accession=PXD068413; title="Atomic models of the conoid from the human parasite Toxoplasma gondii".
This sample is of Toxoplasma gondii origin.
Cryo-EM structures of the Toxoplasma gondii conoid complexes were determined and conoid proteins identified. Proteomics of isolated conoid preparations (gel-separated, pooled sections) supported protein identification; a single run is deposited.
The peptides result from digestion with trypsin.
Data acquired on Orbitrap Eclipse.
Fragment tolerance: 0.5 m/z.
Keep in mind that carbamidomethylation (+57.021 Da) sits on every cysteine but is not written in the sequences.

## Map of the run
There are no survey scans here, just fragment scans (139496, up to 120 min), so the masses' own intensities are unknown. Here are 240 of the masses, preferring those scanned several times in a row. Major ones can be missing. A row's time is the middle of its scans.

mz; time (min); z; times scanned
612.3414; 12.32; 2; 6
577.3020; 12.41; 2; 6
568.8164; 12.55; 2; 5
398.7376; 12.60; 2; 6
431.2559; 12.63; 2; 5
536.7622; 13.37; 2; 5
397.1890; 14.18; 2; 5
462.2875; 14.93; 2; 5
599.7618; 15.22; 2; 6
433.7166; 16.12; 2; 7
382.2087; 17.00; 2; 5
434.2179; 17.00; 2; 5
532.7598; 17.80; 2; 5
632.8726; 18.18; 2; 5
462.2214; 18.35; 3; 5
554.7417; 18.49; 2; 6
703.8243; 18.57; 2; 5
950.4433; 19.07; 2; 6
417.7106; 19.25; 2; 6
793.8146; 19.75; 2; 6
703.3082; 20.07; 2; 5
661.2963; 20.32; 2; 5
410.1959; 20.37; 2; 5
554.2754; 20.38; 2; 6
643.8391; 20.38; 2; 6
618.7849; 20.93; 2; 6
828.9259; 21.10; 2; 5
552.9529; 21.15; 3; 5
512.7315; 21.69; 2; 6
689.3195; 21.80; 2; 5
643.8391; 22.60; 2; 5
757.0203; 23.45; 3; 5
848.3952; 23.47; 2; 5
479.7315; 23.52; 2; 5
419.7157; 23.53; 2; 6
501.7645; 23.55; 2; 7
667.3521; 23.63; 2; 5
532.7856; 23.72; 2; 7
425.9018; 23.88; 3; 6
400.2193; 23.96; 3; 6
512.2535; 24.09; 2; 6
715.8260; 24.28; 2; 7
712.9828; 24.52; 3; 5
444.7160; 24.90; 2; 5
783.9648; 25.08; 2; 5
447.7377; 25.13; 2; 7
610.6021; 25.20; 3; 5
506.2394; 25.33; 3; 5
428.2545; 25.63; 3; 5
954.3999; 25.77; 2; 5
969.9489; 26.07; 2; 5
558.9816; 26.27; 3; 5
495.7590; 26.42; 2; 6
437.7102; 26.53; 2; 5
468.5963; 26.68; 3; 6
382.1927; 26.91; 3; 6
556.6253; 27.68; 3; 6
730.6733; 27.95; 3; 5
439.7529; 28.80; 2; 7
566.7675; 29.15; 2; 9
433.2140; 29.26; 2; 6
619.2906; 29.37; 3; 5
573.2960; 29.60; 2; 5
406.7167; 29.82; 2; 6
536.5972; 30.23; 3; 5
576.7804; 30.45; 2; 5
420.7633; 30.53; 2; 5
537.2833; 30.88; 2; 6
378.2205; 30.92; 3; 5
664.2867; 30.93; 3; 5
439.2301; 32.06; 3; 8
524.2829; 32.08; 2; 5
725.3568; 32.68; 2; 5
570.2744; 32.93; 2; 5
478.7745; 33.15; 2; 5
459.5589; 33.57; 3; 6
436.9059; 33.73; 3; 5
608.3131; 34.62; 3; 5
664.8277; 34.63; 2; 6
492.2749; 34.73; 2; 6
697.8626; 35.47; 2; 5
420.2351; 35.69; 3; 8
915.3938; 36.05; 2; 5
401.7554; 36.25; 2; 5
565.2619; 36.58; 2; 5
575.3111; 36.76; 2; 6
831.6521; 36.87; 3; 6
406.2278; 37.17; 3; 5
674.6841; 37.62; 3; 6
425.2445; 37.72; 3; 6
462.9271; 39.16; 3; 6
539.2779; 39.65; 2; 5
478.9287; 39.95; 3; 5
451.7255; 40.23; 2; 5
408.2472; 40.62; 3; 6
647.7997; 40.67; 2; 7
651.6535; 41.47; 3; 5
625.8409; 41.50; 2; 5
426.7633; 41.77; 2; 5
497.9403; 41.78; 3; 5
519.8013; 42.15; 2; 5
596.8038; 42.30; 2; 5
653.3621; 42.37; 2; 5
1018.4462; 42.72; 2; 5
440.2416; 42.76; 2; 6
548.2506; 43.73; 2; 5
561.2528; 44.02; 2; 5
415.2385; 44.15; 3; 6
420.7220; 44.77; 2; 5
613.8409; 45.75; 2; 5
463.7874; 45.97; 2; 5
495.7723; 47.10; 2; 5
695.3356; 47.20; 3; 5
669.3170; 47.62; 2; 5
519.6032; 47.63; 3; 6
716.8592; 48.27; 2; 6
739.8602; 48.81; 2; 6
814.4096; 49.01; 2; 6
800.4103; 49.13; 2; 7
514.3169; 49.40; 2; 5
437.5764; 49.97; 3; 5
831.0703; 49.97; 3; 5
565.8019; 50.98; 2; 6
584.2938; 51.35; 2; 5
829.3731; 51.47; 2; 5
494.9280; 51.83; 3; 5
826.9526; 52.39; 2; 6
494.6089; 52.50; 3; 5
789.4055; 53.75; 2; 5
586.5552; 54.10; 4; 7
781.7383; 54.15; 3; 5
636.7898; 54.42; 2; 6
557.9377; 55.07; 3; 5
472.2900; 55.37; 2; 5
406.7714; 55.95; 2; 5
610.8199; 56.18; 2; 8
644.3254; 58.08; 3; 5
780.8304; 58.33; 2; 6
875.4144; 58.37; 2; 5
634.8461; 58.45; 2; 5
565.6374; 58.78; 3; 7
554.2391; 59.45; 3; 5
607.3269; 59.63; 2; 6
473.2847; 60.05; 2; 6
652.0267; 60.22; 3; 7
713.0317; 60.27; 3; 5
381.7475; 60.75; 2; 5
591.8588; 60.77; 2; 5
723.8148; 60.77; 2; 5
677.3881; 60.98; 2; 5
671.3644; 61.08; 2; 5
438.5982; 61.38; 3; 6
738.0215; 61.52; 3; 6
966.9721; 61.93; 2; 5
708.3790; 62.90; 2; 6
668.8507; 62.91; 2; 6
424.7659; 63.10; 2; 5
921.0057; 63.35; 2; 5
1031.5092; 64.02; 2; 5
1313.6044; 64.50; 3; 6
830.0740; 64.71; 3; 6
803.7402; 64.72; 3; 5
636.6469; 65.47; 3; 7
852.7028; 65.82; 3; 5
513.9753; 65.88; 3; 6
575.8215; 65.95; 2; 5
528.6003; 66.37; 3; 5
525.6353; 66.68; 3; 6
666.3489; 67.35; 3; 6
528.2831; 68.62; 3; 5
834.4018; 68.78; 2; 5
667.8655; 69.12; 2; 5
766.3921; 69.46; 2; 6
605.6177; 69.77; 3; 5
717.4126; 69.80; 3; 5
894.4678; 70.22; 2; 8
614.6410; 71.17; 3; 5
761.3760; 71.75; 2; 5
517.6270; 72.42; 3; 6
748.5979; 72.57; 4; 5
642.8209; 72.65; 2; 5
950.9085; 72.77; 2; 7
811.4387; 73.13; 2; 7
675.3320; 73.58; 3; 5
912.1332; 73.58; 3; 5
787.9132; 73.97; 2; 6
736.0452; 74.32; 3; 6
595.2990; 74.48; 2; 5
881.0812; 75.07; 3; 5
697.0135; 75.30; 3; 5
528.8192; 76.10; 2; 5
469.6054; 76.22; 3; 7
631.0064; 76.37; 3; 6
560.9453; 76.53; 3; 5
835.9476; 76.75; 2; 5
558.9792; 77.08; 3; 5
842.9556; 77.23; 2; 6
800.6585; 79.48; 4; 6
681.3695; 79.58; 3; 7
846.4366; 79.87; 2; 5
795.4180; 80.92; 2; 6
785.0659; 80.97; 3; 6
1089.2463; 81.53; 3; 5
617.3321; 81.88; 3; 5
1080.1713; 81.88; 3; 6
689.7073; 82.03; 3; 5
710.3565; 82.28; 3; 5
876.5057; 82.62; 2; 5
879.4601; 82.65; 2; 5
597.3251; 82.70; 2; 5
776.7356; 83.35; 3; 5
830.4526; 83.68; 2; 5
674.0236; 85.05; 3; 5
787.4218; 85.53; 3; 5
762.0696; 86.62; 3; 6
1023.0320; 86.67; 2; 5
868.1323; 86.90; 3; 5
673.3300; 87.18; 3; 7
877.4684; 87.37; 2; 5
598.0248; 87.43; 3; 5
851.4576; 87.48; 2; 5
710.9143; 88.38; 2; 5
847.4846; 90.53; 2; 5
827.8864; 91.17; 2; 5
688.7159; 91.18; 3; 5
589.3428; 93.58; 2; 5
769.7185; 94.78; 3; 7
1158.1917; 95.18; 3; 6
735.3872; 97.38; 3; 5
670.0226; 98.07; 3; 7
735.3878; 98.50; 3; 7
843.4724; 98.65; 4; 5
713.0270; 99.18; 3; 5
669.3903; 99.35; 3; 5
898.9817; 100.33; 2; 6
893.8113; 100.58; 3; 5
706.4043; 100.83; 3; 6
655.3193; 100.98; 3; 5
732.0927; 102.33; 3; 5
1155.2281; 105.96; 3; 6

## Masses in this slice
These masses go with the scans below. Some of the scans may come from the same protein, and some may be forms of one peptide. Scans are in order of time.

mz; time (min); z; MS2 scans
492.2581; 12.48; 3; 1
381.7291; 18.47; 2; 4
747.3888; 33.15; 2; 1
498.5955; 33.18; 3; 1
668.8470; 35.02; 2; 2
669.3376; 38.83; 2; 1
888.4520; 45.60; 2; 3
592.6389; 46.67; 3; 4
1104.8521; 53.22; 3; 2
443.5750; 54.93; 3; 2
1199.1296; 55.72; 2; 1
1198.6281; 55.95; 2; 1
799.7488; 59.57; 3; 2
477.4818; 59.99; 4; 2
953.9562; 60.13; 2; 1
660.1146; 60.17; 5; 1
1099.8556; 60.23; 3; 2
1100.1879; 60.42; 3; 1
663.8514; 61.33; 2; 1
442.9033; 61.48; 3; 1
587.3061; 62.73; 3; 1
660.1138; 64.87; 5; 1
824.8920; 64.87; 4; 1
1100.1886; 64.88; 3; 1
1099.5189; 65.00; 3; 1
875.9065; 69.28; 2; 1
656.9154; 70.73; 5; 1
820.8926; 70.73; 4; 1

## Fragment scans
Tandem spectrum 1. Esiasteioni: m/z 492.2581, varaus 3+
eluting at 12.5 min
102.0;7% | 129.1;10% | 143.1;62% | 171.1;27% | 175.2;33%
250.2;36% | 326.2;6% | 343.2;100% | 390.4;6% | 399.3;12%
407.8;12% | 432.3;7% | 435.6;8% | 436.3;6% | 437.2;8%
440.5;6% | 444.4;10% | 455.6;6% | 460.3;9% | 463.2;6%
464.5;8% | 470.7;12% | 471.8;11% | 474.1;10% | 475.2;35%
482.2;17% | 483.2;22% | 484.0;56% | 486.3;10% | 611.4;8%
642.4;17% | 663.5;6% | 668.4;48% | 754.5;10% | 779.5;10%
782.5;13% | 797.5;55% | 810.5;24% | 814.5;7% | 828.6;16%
Call: unidentified

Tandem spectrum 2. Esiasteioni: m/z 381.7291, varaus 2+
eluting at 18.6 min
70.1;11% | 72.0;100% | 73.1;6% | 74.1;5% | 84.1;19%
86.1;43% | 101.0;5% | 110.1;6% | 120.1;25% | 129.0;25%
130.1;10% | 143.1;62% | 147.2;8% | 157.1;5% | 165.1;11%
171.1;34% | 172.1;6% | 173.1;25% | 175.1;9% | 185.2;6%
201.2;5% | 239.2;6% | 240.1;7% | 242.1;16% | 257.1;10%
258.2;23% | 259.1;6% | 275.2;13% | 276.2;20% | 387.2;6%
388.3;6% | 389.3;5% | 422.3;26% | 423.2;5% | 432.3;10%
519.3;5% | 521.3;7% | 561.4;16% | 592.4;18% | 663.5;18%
Call: VAAVFQK
Certainty: secure, 99%
Interpreted peaks:
mz,ion
147.2,y1
275.2,y2
422.3,y3
521.3,y4
592.4,y5
663.5,y6
171.1,b2
242.1,b3
257.1,y2-H2O
258.2,y2-NH3
143.1,a2
120.1,immonium F
423.2,y3 M+1

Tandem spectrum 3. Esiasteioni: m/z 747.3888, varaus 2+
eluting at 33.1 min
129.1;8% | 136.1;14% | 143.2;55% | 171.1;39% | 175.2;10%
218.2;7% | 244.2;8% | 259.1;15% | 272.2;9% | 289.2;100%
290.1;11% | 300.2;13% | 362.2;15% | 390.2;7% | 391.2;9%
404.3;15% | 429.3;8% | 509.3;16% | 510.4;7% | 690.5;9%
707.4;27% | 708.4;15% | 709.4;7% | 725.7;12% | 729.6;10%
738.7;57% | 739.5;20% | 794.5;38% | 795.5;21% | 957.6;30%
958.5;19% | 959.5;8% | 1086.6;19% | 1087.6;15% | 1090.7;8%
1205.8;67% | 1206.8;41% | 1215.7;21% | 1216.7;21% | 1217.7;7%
Call: RLEQLYSTVN(deam)NR
Certainty: outside chance, 35%
Interpreted peaks:
mz,ion
175.2,y1
289.2,y2
404.3,y3
1090.7,b9
1205.8,b10
272.2,y2-NH3
509.3,b4-H2O
129.1,a1
738.7,prec-H2O++
136.1,immonium Y
1206.8,b10 M+1

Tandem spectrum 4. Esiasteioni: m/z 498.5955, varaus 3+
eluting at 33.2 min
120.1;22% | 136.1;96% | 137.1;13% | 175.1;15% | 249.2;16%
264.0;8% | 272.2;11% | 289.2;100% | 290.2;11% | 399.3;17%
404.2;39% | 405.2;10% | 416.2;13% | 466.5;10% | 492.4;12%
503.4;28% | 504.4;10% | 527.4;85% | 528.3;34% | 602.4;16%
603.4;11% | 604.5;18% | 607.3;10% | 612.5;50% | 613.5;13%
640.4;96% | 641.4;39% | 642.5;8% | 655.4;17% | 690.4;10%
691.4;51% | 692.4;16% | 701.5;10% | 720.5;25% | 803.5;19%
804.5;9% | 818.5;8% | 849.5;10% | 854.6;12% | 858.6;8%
Call: RLEQLYSTVN(deam)NR
Certainty: probable, 95%
Interpreted peaks:
mz,ion
175.1,y1
289.2,y2
404.2,y3
503.4,y4
604.5,y5
691.4,y6
854.6,y7
399.3,b3
527.4,b4
640.4,b5
803.5,b6
272.2,y2-NH3
612.5,a5 or y10++
136.1,immonium Y
405.2,y3 M+1
504.4,y4 M+1
528.3,b4 M+1
641.4,b5 M+1
692.4,y6 M+1
804.5,b6 M+1

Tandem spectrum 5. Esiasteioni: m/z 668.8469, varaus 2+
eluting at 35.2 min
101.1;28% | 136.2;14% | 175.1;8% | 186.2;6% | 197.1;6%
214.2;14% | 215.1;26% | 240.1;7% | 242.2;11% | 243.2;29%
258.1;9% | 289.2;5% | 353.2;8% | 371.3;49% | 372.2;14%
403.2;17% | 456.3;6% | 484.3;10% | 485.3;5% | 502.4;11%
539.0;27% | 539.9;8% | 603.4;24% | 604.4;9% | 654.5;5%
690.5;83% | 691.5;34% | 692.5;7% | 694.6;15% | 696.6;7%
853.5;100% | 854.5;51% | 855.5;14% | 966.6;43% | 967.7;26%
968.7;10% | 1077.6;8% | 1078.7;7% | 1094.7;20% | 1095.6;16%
Call: LEQLYSTVNNR
Certainty: secure, 99%
Interpreted peaks:
mz,ion
175.1,y1
289.2,y2
403.2,y3
502.4,y4
603.4,y5
690.5,y6
853.5,y7
966.6,y8
1094.7,y9
243.2,b2
371.3,b3
484.3,b4
1077.6,y9-NH3
539.0,y9-H2O++
353.2,b3-H2O
215.1,a2
456.3,a4
136.2,immonium Y
372.2,b3 M+1
604.4,y5 M+1
691.5,y6 M+1
854.5,y7 M+1
967.7,y8 M+1
1095.6,y9 M+1

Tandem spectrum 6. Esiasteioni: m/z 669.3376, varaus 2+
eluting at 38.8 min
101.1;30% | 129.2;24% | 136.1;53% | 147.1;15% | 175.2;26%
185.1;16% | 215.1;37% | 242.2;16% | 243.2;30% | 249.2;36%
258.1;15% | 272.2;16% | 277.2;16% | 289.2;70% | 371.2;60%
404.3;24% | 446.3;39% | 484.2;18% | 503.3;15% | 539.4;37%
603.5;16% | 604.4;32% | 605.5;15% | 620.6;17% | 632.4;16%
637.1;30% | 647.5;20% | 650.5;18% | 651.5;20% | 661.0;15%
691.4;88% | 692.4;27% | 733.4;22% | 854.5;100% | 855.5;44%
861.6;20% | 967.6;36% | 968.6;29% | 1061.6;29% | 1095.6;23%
Relative to scan 5, this peptide measures about 0.98 Da heavier. Recurring here: that scan's b2, b3, y1 and y2.
Call: LEQLYSTVN(deam)NR
Certainty: secure, 98%
Interpreted peaks:
mz,ion
175.2,y1
289.2,y2
404.3,y3
503.3,y4
604.4,y5
691.4,y6
854.5,y7
967.6,y8
1095.6,y9
243.2,b2
371.2,b3
647.5,b5
272.2,y2-NH3
215.1,a2
484.2,b4 or y8++
136.1,immonium Y
605.5,y5 M+1
692.4,y6 M+1
855.5,y7 M+1

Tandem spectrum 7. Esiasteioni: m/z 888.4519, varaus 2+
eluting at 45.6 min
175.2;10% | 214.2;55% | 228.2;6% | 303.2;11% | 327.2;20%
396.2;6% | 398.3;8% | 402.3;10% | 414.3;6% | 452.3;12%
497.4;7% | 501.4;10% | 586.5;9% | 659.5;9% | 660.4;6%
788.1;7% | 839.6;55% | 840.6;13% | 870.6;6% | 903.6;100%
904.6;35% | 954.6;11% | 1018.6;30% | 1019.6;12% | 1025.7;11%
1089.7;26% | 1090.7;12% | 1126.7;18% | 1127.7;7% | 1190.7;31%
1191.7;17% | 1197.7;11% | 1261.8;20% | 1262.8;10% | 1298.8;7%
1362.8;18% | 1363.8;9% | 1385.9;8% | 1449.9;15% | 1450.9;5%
Call: VNLSTATADPM(ox)GTVVQR
Certainty: secure, 99%
Interpreted peaks:
mz,ion
175.2,y1
303.2,y2
402.3,y3
501.4,y4
659.5,y6
903.6,y8
452.3,y8++
1018.6,y9
1089.7,y10
1190.7,y11
1261.8,y12
1362.8,y13
1449.9,y14
214.2,b2
327.2,b3
414.3,b4
586.5,b6
396.2,b4-H2O
497.4,b5-H2O
904.6,y8 M+1
1019.6,y9 M+1
1090.7,y10 M+1
1191.7,y11 M+1
1262.8,y12 M+1
1363.8,y13 M+1
1450.9,y14 M+1

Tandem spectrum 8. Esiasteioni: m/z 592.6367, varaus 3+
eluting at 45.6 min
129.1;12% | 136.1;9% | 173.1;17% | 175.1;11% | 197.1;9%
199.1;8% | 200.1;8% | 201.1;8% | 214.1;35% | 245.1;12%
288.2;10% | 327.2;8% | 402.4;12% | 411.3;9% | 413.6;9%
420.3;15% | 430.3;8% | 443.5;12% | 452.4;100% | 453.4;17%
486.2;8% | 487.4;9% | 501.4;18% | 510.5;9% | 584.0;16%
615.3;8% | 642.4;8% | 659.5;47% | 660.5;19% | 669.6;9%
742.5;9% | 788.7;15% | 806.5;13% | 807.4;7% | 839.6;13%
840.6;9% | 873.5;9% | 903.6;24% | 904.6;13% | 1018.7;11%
The same neutral mass as scan 7, in a different charge state and at about the same time. Shared peaks include that scan's b3, y1, y3, y4, y6, y8, y8++ and y9.
Call: VNLSTATADPM(ox)GTVVQR
Certainty: secure, 99%
Interpreted peaks:
mz,ion
175.1,y1
402.4,y3
501.4,y4
659.5,y6
806.5,y7
903.6,y8
452.4,y8++
1018.7,y9
214.1,b2
327.2,b3
873.5,b9
486.2,b10++
642.4,y6-NH3
443.5,y8-H2O++
197.1,b2-NH3
669.6,b7-H2O
487.4,a5
660.5,y6 M+1
807.4,y7 M+1
904.6,y8 M+1

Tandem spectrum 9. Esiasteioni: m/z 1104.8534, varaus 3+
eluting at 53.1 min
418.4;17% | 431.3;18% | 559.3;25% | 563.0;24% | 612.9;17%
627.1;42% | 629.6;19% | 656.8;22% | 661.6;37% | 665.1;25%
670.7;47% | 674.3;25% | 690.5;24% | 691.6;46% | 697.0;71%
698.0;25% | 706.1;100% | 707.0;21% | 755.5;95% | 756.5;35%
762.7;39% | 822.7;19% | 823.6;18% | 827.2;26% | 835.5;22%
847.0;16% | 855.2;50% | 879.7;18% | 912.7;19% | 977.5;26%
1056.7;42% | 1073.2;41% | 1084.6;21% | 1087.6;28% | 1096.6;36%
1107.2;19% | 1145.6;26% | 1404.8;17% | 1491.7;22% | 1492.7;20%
Call: SRPELHDAAM(ox)QSAIQGLSGSDGAM(ox)DPVGAHFK
Certainty: probable, 90%
Interpreted peaks:
mz,ion
431.3,y3
559.3,y5
755.5,y7
1145.6,y11
1404.8,y14
1491.7,y15
835.5,b7
418.4,b7++
977.5,b9
563.0,b10++
627.1,b11++
670.7,b12++
706.1,b13++
762.7,b14++
855.2,b16++
1084.6,b21++
1096.6,a10
756.5,y7 M+1
1492.7,y15 M+1

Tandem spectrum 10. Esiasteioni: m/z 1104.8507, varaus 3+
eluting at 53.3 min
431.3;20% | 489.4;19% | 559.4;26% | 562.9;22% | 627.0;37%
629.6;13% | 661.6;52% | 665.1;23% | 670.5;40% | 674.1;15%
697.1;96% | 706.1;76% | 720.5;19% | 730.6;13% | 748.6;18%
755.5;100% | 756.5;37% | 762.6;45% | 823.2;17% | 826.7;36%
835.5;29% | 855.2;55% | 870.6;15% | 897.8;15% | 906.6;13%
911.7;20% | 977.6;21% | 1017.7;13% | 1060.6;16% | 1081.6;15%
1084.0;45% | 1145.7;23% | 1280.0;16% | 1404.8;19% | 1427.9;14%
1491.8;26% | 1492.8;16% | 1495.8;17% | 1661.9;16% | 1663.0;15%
Same precursor as scan 9 and at about the same time. The peaks in common include that scan's b14++, b16++, y3, y5, y7, y11, y14 and y15.
Call: SRPELHDAAM(ox)QSAIQGLSGSDGAM(ox)DPVGAHFK
Certainty: secure, 99%
Interpreted peaks:
mz,ion
431.3,y3
559.4,y5
755.5,y7
870.6,y8
1017.7,y9
1145.7,y11
1404.8,y14
1491.8,y15
1661.9,y17
730.6,y22+++
720.5,b6
835.5,b7
906.6,b8
977.6,b9
489.4,b9++
562.9,b10++
627.0,b11++
670.5,b12++
706.1,b13++
762.6,b14++
826.7,b15++
855.2,b16++
911.7,b17++
1280.0,b25++
1495.8,a14
756.5,y7 M+1
1492.8,y15 M+1
1663.0,y17 M+1

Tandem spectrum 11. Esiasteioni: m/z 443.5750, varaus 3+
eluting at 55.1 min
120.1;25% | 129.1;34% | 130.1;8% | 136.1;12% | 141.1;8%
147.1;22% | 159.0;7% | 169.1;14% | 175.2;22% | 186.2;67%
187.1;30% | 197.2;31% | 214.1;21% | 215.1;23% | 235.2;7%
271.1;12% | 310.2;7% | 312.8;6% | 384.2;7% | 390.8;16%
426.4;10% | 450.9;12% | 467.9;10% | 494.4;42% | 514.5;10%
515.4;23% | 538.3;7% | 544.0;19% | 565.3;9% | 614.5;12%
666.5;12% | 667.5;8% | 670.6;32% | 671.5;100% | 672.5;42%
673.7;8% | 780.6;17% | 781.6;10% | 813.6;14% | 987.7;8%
Call: EIVSSFKDLYK
Certainty: secure, 99%
Interpreted peaks:
mz,ion
147.1,y1
310.2,y2
538.3,y4
666.5,y5
813.6,y6
450.9,y7++
987.7,y8
494.4,y8++
544.0,y9++
129.1,y1-H2O
215.1,a2 or b4++
120.1,immonium F
136.1,immonium Y

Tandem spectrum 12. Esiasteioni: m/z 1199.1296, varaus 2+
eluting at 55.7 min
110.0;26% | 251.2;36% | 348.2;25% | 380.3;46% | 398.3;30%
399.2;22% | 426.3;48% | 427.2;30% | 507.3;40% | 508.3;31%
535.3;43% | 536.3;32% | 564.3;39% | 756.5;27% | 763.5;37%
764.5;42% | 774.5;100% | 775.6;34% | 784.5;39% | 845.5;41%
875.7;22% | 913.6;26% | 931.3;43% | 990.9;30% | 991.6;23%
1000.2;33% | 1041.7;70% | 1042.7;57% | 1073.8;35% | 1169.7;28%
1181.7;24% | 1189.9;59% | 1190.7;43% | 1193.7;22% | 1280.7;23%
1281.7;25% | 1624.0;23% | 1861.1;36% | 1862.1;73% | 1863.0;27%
Call: VGFETIHENSIKPVAPLSENSK isolated at M+1
Certainty: probable, 90%
Interpreted peaks:
mz,ion
348.2,y3
564.3,y5
774.5,y7
845.5,y8
1041.7,y10
1169.7,y11
875.7,y16++
1863.0,y17
784.5,b7
913.6,b8
756.5,a7 or y7-H2O
1189.9,prec-H2O++
110.0,immonium H
775.6,y7 M+1
1042.7,y10 M+1

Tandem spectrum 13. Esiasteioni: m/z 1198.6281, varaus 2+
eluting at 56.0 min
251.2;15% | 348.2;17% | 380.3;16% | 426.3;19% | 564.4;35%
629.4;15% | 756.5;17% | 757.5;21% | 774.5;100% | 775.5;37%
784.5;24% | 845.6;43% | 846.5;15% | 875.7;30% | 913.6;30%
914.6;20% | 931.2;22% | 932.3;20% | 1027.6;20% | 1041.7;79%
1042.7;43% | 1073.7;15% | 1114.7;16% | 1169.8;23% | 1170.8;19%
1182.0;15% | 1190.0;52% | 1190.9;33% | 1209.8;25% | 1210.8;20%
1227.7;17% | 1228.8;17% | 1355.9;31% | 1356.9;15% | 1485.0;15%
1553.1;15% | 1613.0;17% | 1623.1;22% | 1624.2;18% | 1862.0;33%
Call: VGFETIHENSIKPVAPLSENSK
Certainty: secure, 99%
Interpreted peaks:
mz,ion
348.2,y3
564.4,y5
774.5,y7
845.6,y8
1041.7,y10
1169.8,y11
1613.0,y15
875.7,y16++
784.5,b7
913.6,b8
1027.6,b9
1114.7,b10
1227.7,b11
1355.9,b12
1623.1,b15
757.5,y7-NH3
629.4,b6-H2O
1209.8,b11-H2O
756.5,y7-H2O or a7
1190.0,prec-H2O++
775.5,y7 M+1
846.5,y8 M+1
914.6,b8 M+1
1042.7,y10 M+1
1170.8,y11 M+1
1210.8,b11-H2O M+1
1356.9,b12 M+1
1624.2,b15 M+1

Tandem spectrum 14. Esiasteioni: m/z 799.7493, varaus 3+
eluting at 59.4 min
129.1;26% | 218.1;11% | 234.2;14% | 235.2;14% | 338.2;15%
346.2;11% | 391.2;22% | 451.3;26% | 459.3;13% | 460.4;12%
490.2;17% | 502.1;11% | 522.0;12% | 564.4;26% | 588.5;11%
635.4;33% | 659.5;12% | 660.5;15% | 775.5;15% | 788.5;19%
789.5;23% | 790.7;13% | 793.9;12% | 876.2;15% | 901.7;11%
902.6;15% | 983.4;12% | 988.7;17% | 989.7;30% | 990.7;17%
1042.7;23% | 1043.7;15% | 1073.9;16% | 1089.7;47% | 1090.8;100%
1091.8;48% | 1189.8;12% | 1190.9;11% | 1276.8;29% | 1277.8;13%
Call: VGFETIHENSIKPVAPLSEN(deam)SK
Certainty: uncertain, 40%
Interpreted peaks:
mz,ion
234.2,y2
775.5,y7
1042.7,y10
522.0,y10++
391.2,y11+++
876.2,y16++
983.4,y18++
660.5,y6-H2O
1073.9,b20-H2O++
129.1,a2 or y1-H2O
793.9,prec-H2O+++
1043.7,y10 M+1

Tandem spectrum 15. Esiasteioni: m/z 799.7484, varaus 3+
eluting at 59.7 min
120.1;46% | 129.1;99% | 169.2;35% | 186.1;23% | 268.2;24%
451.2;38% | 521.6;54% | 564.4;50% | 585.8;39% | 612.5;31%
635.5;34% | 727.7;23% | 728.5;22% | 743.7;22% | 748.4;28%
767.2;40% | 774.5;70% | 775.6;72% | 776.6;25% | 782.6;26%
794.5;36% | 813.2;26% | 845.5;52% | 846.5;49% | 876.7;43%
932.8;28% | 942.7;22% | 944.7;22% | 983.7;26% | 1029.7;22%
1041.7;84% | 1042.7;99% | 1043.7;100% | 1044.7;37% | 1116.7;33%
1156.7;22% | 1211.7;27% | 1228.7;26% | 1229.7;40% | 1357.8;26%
Compared with scan 13, the neutral mass is about 0.98 Da heavier. The peaks in common include that scan's y5, y7, y8 and y10.
Call: VGFETIHEN(deam)SIKPVAPLSENSK
Certainty: favoured, 70%
Interpreted peaks:
mz,ion
564.4,y5
774.5,y7
845.5,y8
944.7,y9
1041.7,y10
521.6,y10++
585.8,y11++
932.8,y17++
1228.7,b11
727.7,b13++
612.5,b17+++
1211.7,b11-NH3
129.1,a2 or y1-H2O
120.1,immonium F

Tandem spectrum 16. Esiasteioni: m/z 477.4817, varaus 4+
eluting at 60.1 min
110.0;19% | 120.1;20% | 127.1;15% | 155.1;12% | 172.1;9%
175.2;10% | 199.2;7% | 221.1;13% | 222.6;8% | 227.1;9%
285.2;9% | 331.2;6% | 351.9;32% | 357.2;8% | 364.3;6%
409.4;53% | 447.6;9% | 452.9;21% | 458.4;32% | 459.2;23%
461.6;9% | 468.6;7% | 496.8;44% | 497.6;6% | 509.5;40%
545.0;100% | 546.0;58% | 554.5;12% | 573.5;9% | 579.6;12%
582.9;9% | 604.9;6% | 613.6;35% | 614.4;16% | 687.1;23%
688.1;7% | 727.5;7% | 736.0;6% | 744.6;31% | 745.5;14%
Call: GNTFDFHALSDEELRR
Certainty: secure, 99%
Interpreted peaks:
mz,ion
175.2,y1
331.2,y2
573.5,y4
351.9,y5++
509.5,y8++
545.0,y9++
613.6,y10++
687.1,y11++
458.4,y11+++
744.6,y12++
496.8,y12+++
579.6,y14+++
172.1,b2
155.1,b2-NH3
409.4,y10+++ or y6++
110.0,immonium H
120.1,immonium F

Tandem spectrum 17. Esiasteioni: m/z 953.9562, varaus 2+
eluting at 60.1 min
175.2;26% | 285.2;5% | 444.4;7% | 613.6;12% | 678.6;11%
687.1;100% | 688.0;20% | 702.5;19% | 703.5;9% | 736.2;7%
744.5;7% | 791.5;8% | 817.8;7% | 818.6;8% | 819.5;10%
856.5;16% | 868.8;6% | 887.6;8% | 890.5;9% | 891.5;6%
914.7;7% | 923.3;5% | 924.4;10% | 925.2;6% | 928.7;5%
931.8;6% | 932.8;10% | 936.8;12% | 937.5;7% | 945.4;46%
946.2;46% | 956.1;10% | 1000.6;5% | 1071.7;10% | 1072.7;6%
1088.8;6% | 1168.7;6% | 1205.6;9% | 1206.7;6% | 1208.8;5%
The same neutral mass as scan 16, at another charge and at about the same time. The peaks in common include that scan's y1, y10++, y11++ and y12++.
Call: GNTFDFHALSDEELRR
Certainty: secure, 99%
Interpreted peaks:
mz,ion
175.2,y1
444.4,y3
702.5,y5
1088.8,y9
613.6,y10++
687.1,y11++
744.5,y12++
868.8,y14++
819.5,b7
890.5,b8
1205.6,b11
887.6,y7-NH3
1000.6,y8-NH3
1071.7,y9-NH3
1208.8,y10-NH3
791.5,a7
945.4,prec-H2O++
703.5,y5 M+1
891.5,b8 M+1
1206.7,b11 M+1

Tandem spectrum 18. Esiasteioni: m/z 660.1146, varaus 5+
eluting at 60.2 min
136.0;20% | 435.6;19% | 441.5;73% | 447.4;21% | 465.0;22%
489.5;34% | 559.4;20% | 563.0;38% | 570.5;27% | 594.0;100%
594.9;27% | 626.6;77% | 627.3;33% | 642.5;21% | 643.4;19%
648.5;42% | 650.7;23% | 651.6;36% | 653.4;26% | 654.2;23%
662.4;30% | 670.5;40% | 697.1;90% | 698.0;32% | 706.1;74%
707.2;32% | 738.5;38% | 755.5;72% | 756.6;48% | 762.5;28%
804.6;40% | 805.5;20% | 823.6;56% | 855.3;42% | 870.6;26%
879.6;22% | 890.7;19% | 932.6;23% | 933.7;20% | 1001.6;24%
Relative to scan 10, this peptide measures about 15.99 Da lighter. The peaks in common include that scan's b10++, b12++, b13++, b14++, b16++, y5, y7 and y8. Moved by the same mass: that scan's y9 to 1001.6.
Call: SRPELHDAAM(ox)QSAIQGLSGSDGAMDPVGAHFK
Certainty: probable, 90%
Interpreted peaks:
mz,ion
559.4,y5
755.5,y7
870.6,y8
1001.6,y9
823.6,y17++
653.4,y20+++
489.5,b9++
563.0,b10++
670.5,b12++
706.1,b13++
762.5,b14++
855.3,b16++
570.5,b16+++
932.6,b28+++
738.5,y15++ or y7-NH3

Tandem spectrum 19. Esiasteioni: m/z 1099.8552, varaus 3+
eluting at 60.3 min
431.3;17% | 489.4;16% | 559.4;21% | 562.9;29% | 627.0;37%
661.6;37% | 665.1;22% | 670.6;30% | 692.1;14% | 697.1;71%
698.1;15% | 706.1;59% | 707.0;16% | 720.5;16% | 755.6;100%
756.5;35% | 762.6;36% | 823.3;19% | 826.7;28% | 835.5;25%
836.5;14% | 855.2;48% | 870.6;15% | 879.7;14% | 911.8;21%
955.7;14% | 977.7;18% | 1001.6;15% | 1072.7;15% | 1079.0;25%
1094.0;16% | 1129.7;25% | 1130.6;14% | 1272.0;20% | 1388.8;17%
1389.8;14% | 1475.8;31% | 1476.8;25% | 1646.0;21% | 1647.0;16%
Call: SRPELHDAAM(ox)QSAIQGLSGSDGAMDPVGAHFK isolated at M+1
Certainty: probable, 95%
Interpreted peaks:
mz,ion
431.3,y3
559.4,y5
755.6,y7
870.6,y8
1001.6,y9
1072.7,y10
1129.7,y11
1388.8,y14
1475.8,y15
1646.0,y17
823.3,y17++
720.5,b6
835.5,b7
977.7,b9
489.4,b9++
562.9,b10++
627.0,b11++
670.6,b12++
706.1,b13++
762.6,b14++
826.7,b15++
855.2,b16++
911.8,b17++
1272.0,b25++
1094.0,prec-H2O+++
756.5,y7 M+1
836.5,b7 M+1
1130.6,y11 M+1
1389.8,y14 M+1
1476.8,y15 M+1
1647.0,y17 M+1

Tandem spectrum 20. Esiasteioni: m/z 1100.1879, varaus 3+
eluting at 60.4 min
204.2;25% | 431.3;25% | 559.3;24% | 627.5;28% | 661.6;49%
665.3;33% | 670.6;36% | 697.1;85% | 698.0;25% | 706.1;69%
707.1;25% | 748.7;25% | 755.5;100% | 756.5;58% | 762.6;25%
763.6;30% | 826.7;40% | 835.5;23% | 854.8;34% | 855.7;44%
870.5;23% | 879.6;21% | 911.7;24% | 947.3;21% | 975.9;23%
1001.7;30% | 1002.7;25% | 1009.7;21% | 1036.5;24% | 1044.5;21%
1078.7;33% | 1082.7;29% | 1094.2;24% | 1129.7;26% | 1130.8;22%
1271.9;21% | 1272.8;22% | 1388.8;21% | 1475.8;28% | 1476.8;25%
Call: SRPELHDAAM(ox)QSAIQGLSGSDGAMDPVGAHFK isolated at M+2
Certainty: probable, 90%
Interpreted peaks:
mz,ion
431.3,y3
559.3,y5
755.5,y7
870.5,y8
1001.7,y9
1129.7,y11
1388.8,y14
1475.8,y15
835.5,b7
670.6,b12++
706.1,b13++
762.6,b14++
826.7,b15++
854.8,b16++
911.7,b17++
1271.9,b25++
756.5,y7 M+1
1130.8,y11 M+1
1476.8,y15 M+1

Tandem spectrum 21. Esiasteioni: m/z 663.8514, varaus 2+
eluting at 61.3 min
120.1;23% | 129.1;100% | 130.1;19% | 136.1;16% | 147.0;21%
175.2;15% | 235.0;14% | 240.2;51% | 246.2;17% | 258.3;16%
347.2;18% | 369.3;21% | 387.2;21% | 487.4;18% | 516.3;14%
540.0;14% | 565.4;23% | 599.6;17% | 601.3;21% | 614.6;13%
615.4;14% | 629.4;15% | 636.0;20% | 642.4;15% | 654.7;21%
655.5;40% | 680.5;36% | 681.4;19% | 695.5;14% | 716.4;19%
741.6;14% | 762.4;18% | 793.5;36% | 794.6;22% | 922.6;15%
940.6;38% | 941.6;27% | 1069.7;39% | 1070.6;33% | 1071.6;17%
Call: EKEFLDAFTVK
Certainty: secure, 99%
Interpreted peaks:
mz,ion
147.0,y1
246.2,y2
347.2,y3
565.4,y5
680.5,y6
793.5,y7
940.6,y8
1069.7,y9
599.6,y10++
258.3,b2
387.2,b3
762.4,b6
129.1,y1-H2O
922.6,y8-H2O
240.2,b2-H2O
369.3,b3-H2O
516.3,b4-H2O
629.4,b5-H2O
654.7,prec-H2O++
120.1,immonium F
681.4,y6 M+1
794.6,y7 M+1
941.6,y8 M+1
1070.6,y9 M+1

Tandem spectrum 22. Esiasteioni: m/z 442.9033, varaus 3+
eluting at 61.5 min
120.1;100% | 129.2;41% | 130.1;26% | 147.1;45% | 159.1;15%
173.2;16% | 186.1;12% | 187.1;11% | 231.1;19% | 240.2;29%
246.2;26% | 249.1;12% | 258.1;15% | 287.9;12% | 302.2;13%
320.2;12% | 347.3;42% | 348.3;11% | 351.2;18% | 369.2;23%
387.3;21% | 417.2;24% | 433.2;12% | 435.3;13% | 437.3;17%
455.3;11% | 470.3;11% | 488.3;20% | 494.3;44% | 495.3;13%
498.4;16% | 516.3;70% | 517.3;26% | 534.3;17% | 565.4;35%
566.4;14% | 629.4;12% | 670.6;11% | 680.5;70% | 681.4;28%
Same neutral mass as scan 21, at another charge and at about the same time. Shared peaks include scan 21's b2, b3, y1, y2, y3, y5 and y6.
Call: EKEFLDAFTVK
Certainty: secure, 99%
Interpreted peaks:
mz,ion
147.1,y1
246.2,y2
347.3,y3
494.3,y4
565.4,y5
680.5,y6
258.1,b2
387.3,b3
534.3,b4
417.2,b7++
129.2,y1-H2O
240.2,b2-H2O
369.2,b3-H2O
516.3,b4-H2O
629.4,b5-H2O
437.3,prec-H2O+++
120.1,immonium F
495.3,y4 M+1
517.3,b4-H2O M+1
566.4,y5 M+1
681.4,y6 M+1

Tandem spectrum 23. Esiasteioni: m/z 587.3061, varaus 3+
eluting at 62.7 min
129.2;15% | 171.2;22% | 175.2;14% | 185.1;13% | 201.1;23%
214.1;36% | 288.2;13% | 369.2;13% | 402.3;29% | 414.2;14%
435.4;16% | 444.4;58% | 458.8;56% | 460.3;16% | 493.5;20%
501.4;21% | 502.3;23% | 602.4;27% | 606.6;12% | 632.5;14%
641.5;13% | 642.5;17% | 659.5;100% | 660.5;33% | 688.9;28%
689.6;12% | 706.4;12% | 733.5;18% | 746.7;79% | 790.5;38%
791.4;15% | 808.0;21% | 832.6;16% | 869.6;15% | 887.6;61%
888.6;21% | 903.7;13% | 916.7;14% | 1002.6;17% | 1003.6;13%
Relative to scan 8, the neutral mass is about 15.99 Da lighter. The peaks in common include scan 8's b2, y1, y3, y4 and y6. Shifted by that mass, divided by the ion's charge: scan 8's y7 to 790.5, y8 to 887.6, y8++ to 444.4, y9 to 1002.6.
Call: VNLSTATADPMGTVVQR
Certainty: secure, 99%
Interpreted peaks:
mz,ion
175.2,y1
402.3,y3
501.4,y4
602.4,y5
659.5,y6
790.5,y7
887.6,y8
444.4,y8++
1002.6,y9
214.1,b2
414.2,b4
641.5,y6-H2O
869.6,y8-H2O
435.4,y8-H2O++
660.5,y6 M+1
791.4,y7 M+1
888.6,y8 M+1
1003.6,y9 M+1

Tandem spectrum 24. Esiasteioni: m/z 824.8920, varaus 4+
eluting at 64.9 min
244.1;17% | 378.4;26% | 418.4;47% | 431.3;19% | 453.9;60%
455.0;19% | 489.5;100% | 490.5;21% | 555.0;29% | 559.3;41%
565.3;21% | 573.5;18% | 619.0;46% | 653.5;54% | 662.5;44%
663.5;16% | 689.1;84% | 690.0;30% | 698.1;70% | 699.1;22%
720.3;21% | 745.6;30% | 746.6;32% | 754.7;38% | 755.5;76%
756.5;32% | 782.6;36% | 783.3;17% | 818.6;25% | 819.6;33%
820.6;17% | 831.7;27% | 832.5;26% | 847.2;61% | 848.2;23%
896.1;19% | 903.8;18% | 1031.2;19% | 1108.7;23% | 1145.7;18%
The same neutral mass as scan 18, in a different charge state, but 5 min later. A modification may sit on another residue here, which would move the fragments between the two sites. Recurring here: that scan's b9++, y5 and y7.
Call: SRPELHDAAMQSAIQGLSGSDGAM(ox)DPVGAHFK
Certainty: secure, 99%
Interpreted peaks:
mz,ion
431.3,y3
559.3,y5
755.5,y7
378.4,y7++
1145.7,y11
573.5,y11++
746.6,y15++
831.7,y17++
1031.2,y21++
244.1,b2
720.3,b6
418.4,b7++
453.9,b8++
489.5,b9++
1108.7,b10
619.0,b11++
662.5,b12++
698.1,b13++
754.7,b14++
818.6,b15++
847.2,b16++
903.8,b17++
555.0,b10++ or y17+++
565.3,b16+++ or b5-H2O
756.5,y7 M+1

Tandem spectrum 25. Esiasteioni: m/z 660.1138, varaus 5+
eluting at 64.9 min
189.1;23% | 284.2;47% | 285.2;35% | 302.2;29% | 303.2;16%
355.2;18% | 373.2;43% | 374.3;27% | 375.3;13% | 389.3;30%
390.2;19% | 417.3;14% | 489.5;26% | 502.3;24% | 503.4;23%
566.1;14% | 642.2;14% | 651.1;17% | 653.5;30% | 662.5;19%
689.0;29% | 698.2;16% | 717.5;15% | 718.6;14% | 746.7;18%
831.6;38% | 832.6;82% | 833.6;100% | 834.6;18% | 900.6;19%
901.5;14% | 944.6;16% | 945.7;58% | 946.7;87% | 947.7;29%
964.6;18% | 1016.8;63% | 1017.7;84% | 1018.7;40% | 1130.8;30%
The same neutral mass as scan 24, at another charge and at about the same time. Shared peaks include that scan's b9++, b12++, b13++ and y17++.
Call: SRPELHDAAMQSAIQGLSGSDGAM(ox)DPVGAHFK
Certainty: probable, 90%
Interpreted peaks:
mz,ion
502.3,y4
1017.7,y9
831.6,y17++
489.5,b9++
662.5,b12++
698.2,b13++
1018.7,y9 M+1

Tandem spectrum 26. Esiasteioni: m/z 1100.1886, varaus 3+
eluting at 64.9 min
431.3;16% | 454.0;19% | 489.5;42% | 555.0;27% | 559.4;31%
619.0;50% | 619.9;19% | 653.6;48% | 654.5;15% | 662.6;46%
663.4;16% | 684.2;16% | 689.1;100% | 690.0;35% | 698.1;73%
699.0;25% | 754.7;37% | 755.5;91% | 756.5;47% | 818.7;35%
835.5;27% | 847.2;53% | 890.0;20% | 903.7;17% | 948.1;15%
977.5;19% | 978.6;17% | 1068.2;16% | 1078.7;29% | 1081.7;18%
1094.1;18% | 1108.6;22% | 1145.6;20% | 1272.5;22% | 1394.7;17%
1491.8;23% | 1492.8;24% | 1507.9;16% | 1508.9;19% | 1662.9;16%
Call: SRPELHDAAMQSAIQGLSGSDGAM(ox)DPVGAHFK isolated at M+2
Certainty: probable, 90%
Interpreted peaks:
mz,ion
431.3,y3
559.4,y5
755.5,y7
1145.6,y11
1491.8,y15
835.5,b7
454.0,b8++
977.5,b9
489.5,b9++
1108.6,b10
619.0,b11++
662.6,b12++
1394.7,b13
698.1,b13++
1507.9,b14
754.7,b14++
818.7,b15++
847.2,b16++
903.7,b17++
555.0,b10++ or y17+++
756.5,y7 M+1
1492.8,y15 M+1
1508.9,b14 M+1

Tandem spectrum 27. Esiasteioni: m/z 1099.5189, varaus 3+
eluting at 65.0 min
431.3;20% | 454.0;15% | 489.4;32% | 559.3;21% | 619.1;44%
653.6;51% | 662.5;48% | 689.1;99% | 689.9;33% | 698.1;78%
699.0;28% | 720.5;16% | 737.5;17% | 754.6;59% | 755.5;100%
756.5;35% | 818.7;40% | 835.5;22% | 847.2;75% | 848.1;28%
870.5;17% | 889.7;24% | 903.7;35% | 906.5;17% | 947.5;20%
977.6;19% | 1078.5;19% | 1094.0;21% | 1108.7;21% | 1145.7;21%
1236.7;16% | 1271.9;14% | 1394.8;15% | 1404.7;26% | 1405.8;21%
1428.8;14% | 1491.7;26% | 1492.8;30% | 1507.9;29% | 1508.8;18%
Same neutral mass as scan 18, at another charge, but 5 min later. A modification may sit on another residue here, which would move the fragments between the two sites. The peaks in common include that scan's b9++, y5, y7 and y8.
Call: SRPELHDAAMQSAIQGLSGSDGAM(ox)DPVGAHFK
Certainty: secure, 99%
Interpreted peaks:
mz,ion
431.3,y3
559.3,y5
755.5,y7
870.5,y8
1145.7,y11
1404.7,y14
1491.7,y15
720.5,b6
835.5,b7
906.5,b8
454.0,b8++
977.6,b9
489.4,b9++
1108.7,b10
1236.7,b11
619.1,b11++
662.5,b12++
1394.8,b13
698.1,b13++
1507.9,b14
754.6,b14++
818.7,b15++
847.2,b16++
903.7,b17++
947.5,b18++
1271.9,b25++
1094.0,prec-H2O+++
756.5,y7 M+1
1405.8,y14 M+1
1492.8,y15 M+1
1508.8,b14 M+1

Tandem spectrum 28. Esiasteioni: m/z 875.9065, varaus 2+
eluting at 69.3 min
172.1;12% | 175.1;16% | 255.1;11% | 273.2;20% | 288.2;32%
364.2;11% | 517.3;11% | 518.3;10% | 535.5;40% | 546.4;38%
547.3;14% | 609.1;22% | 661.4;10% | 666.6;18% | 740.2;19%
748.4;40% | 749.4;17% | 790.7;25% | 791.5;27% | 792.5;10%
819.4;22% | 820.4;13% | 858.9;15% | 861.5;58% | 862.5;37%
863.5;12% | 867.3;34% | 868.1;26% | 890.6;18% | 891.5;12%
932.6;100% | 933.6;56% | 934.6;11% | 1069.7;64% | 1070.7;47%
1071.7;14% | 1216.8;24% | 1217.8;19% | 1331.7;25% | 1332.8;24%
Compared with scan 16, the neutral mass is about 156.10 Da lighter. The peaks in common include that scan's b2 and y1. Moved by the same mass, divided by the ion's charge: scan 16's y11++ to 609.1 (y10++ here), y12++ to 666.6 (y11++ here).
Call: GNTFDFHALSDEELR
Certainty: secure, 99%
Interpreted peaks:
mz,ion
175.1,y1
288.2,y2
546.4,y4
661.4,y5
748.4,y6
861.5,y7
932.6,y8
1069.7,y9
1216.8,y10
609.1,y10++
1331.7,y11
666.6,y11++
740.2,y12++
790.7,y13++
172.1,b2
273.2,b3
819.4,b7
890.6,b8
255.1,b3-H2O
517.3,b5-H2O
791.5,a7
535.5,y9++ or b5
867.3,prec-H2O++
547.3,y4 M+1
749.4,y6 M+1
820.4,b7 M+1
862.5,y7 M+1
891.5,b8 M+1
933.6,y8 M+1
1070.7,y9 M+1
1217.8,y10 M+1
1332.8,y11 M+1

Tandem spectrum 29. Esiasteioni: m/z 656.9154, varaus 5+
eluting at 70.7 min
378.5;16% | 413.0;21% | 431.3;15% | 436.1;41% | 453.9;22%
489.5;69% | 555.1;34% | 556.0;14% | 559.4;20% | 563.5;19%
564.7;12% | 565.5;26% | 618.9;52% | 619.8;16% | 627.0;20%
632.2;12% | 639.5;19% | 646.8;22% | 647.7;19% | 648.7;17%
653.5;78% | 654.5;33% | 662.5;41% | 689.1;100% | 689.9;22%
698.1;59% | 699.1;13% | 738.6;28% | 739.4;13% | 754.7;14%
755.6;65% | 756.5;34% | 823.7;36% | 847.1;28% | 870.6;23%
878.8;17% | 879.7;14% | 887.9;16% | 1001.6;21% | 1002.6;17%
Compared with scan 25, the neutral mass is about 15.99 Da lighter. Recurring here: that scan's b9++, b12++ and b13++. Moved by the same mass, divided by the ion's charge: that scan's y9 to 1001.6, y17++ to 823.7.
Call: SRPELHDAAMQSAIQGLSGSDGAMDPVGAHFK
Certainty: secure, 99%
Interpreted peaks:
mz,ion
431.3,y3
559.4,y5
755.6,y7
378.5,y7++
870.6,y8
436.1,y8++
1001.6,y9
823.7,y17++
453.9,b8++
489.5,b9++
555.1,b10++
618.9,b11++
662.5,b12++
698.1,b13++
754.7,b14++
847.1,b16++
738.6,y15++ or y7-NH3
756.5,y7 M+1
1002.6,y9 M+1

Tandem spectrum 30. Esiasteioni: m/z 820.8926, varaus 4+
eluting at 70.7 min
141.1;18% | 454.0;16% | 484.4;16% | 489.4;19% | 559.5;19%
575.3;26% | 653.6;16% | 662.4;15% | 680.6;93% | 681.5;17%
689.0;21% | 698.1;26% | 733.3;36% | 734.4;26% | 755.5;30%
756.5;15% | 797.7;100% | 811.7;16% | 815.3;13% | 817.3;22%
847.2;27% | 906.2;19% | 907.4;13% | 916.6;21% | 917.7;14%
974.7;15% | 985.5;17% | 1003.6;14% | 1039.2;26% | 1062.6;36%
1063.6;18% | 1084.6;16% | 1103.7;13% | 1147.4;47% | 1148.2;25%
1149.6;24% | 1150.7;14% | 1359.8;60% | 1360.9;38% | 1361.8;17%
Same neutral mass as scan 29, at another charge and at about the same time. Shared peaks include scan 29's b8++, b9++, b12++, b13++, b16++, y5 and y7.
Call: SRPELHDAAMQSAIQGLSGSDGAMDPVGAHFK
Certainty: uncertain, 60%
Interpreted peaks:
mz,ion
559.5,y5
755.5,y7
454.0,b8++
489.4,b9++
662.4,b12++
698.1,b13++
847.2,b16++
484.4,y4-H2O
653.6,y20+++ or b12-H2O++
756.5,y7 M+1

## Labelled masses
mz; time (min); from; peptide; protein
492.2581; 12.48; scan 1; unlabelled; -
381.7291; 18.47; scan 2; VAAVFQK; Uncharacterized protein (A0A7J6K2Q4)
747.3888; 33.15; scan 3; RLEQLYSTVN(deam)NR (only a guess); Uncharacterized protein (A0A7J6K2Q4), if the peptide is right
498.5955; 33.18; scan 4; RLEQLYSTVN(deam)NR; Uncharacterized protein (A0A7J6K2Q4)
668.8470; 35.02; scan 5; LEQLYSTVNNR; Uncharacterized protein (A0A7J6K2Q4)
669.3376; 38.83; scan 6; LEQLYSTVN(deam)NR; Uncharacterized protein (A0A7J6K2Q4)
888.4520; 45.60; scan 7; VNLSTATADPM(ox)GTVVQR; Uncharacterized protein (A0A7J6K2Q4)
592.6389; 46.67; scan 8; VNLSTATADPM(ox)GTVVQR; Uncharacterized protein (A0A7J6K2Q4)
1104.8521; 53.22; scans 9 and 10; SRPELHDAAM(ox)QSAIQGLSGSDGAM(ox)DPVGAHFK; Uncharacterized protein (A0A7J6K2Q4)
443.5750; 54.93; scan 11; EIVSSFKDLYK; Uncharacterized protein (A0A7J6K2Q4)
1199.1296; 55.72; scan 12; VGFETIHENSIKPVAPLSENSK isolated at M+1; Uncharacterized protein (A0A7J6K2Q4)
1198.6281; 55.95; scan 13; VGFETIHENSIKPVAPLSENSK; Uncharacterized protein (A0A7J6K2Q4)
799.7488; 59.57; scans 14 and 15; VGFETIHEN(deam)SIKPVAPLSENSK (uncertain); Uncharacterized protein (A0A7J6K2Q4), if the peptide is right
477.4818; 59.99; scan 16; GNTFDFHALSDEELRR; Uncharacterized protein (A0A7J6K2Q4)
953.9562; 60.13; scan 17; GNTFDFHALSDEELRR; Uncharacterized protein (A0A7J6K2Q4)
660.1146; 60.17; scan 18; SRPELHDAAM(ox)QSAIQGLSGSDGAMDPVGAHFK; Uncharacterized protein (A0A7J6K2Q4)
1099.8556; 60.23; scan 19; SRPELHDAAM(ox)QSAIQGLSGSDGAMDPVGAHFK isolated at M+1; Uncharacterized protein (A0A7J6K2Q4)
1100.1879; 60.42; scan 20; SRPELHDAAM(ox)QSAIQGLSGSDGAMDPVGAHFK isolated at M+2; Uncharacterized protein (A0A7J6K2Q4)
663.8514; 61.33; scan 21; EKEFLDAFTVK; Uncharacterized protein (A0A7J6K2Q4)
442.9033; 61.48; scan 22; EKEFLDAFTVK; Uncharacterized protein (A0A7J6K2Q4)
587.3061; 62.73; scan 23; VNLSTATADPMGTVVQR; Uncharacterized protein (A0A7J6K2Q4)
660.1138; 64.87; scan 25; SRPELHDAAMQSAIQGLSGSDGAM(ox)DPVGAHFK; Uncharacterized protein (A0A7J6K2Q4)
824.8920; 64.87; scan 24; SRPELHDAAMQSAIQGLSGSDGAM(ox)DPVGAHFK; Uncharacterized protein (A0A7J6K2Q4)
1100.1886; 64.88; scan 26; SRPELHDAAMQSAIQGLSGSDGAM(ox)DPVGAHFK isolated at M+2; Uncharacterized protein (A0A7J6K2Q4)
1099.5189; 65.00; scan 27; SRPELHDAAMQSAIQGLSGSDGAM(ox)DPVGAHFK; Uncharacterized protein (A0A7J6K2Q4)
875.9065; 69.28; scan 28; GNTFDFHALSDEELR; Uncharacterized protein (A0A7J6K2Q4)
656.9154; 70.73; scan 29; SRPELHDAAMQSAIQGLSGSDGAMDPVGAHFK; Uncharacterized protein (A0A7J6K2Q4)
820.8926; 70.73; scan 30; SRPELHDAAMQSAIQGLSGSDGAMDPVGAHFK (uncertain); Uncharacterized protein (A0A7J6K2Q4), if the peptide is right

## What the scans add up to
- Scans 2, 4, 5, 6, 7, 8, 9, 10, 11, 12, 13, 16, 17, 18, 19, 20, 21, 22, 23, 24, 25, 26, 27, 28 and 29: 10 peptides of Uncharacterized protein (TGRH88_075660, A0A7J6K2Q4). These scans cover residues 390-432, 441-464, 466-476 and 493-541 of its 571 residues. Scans 3, 14, 15 and 30 may belong here too.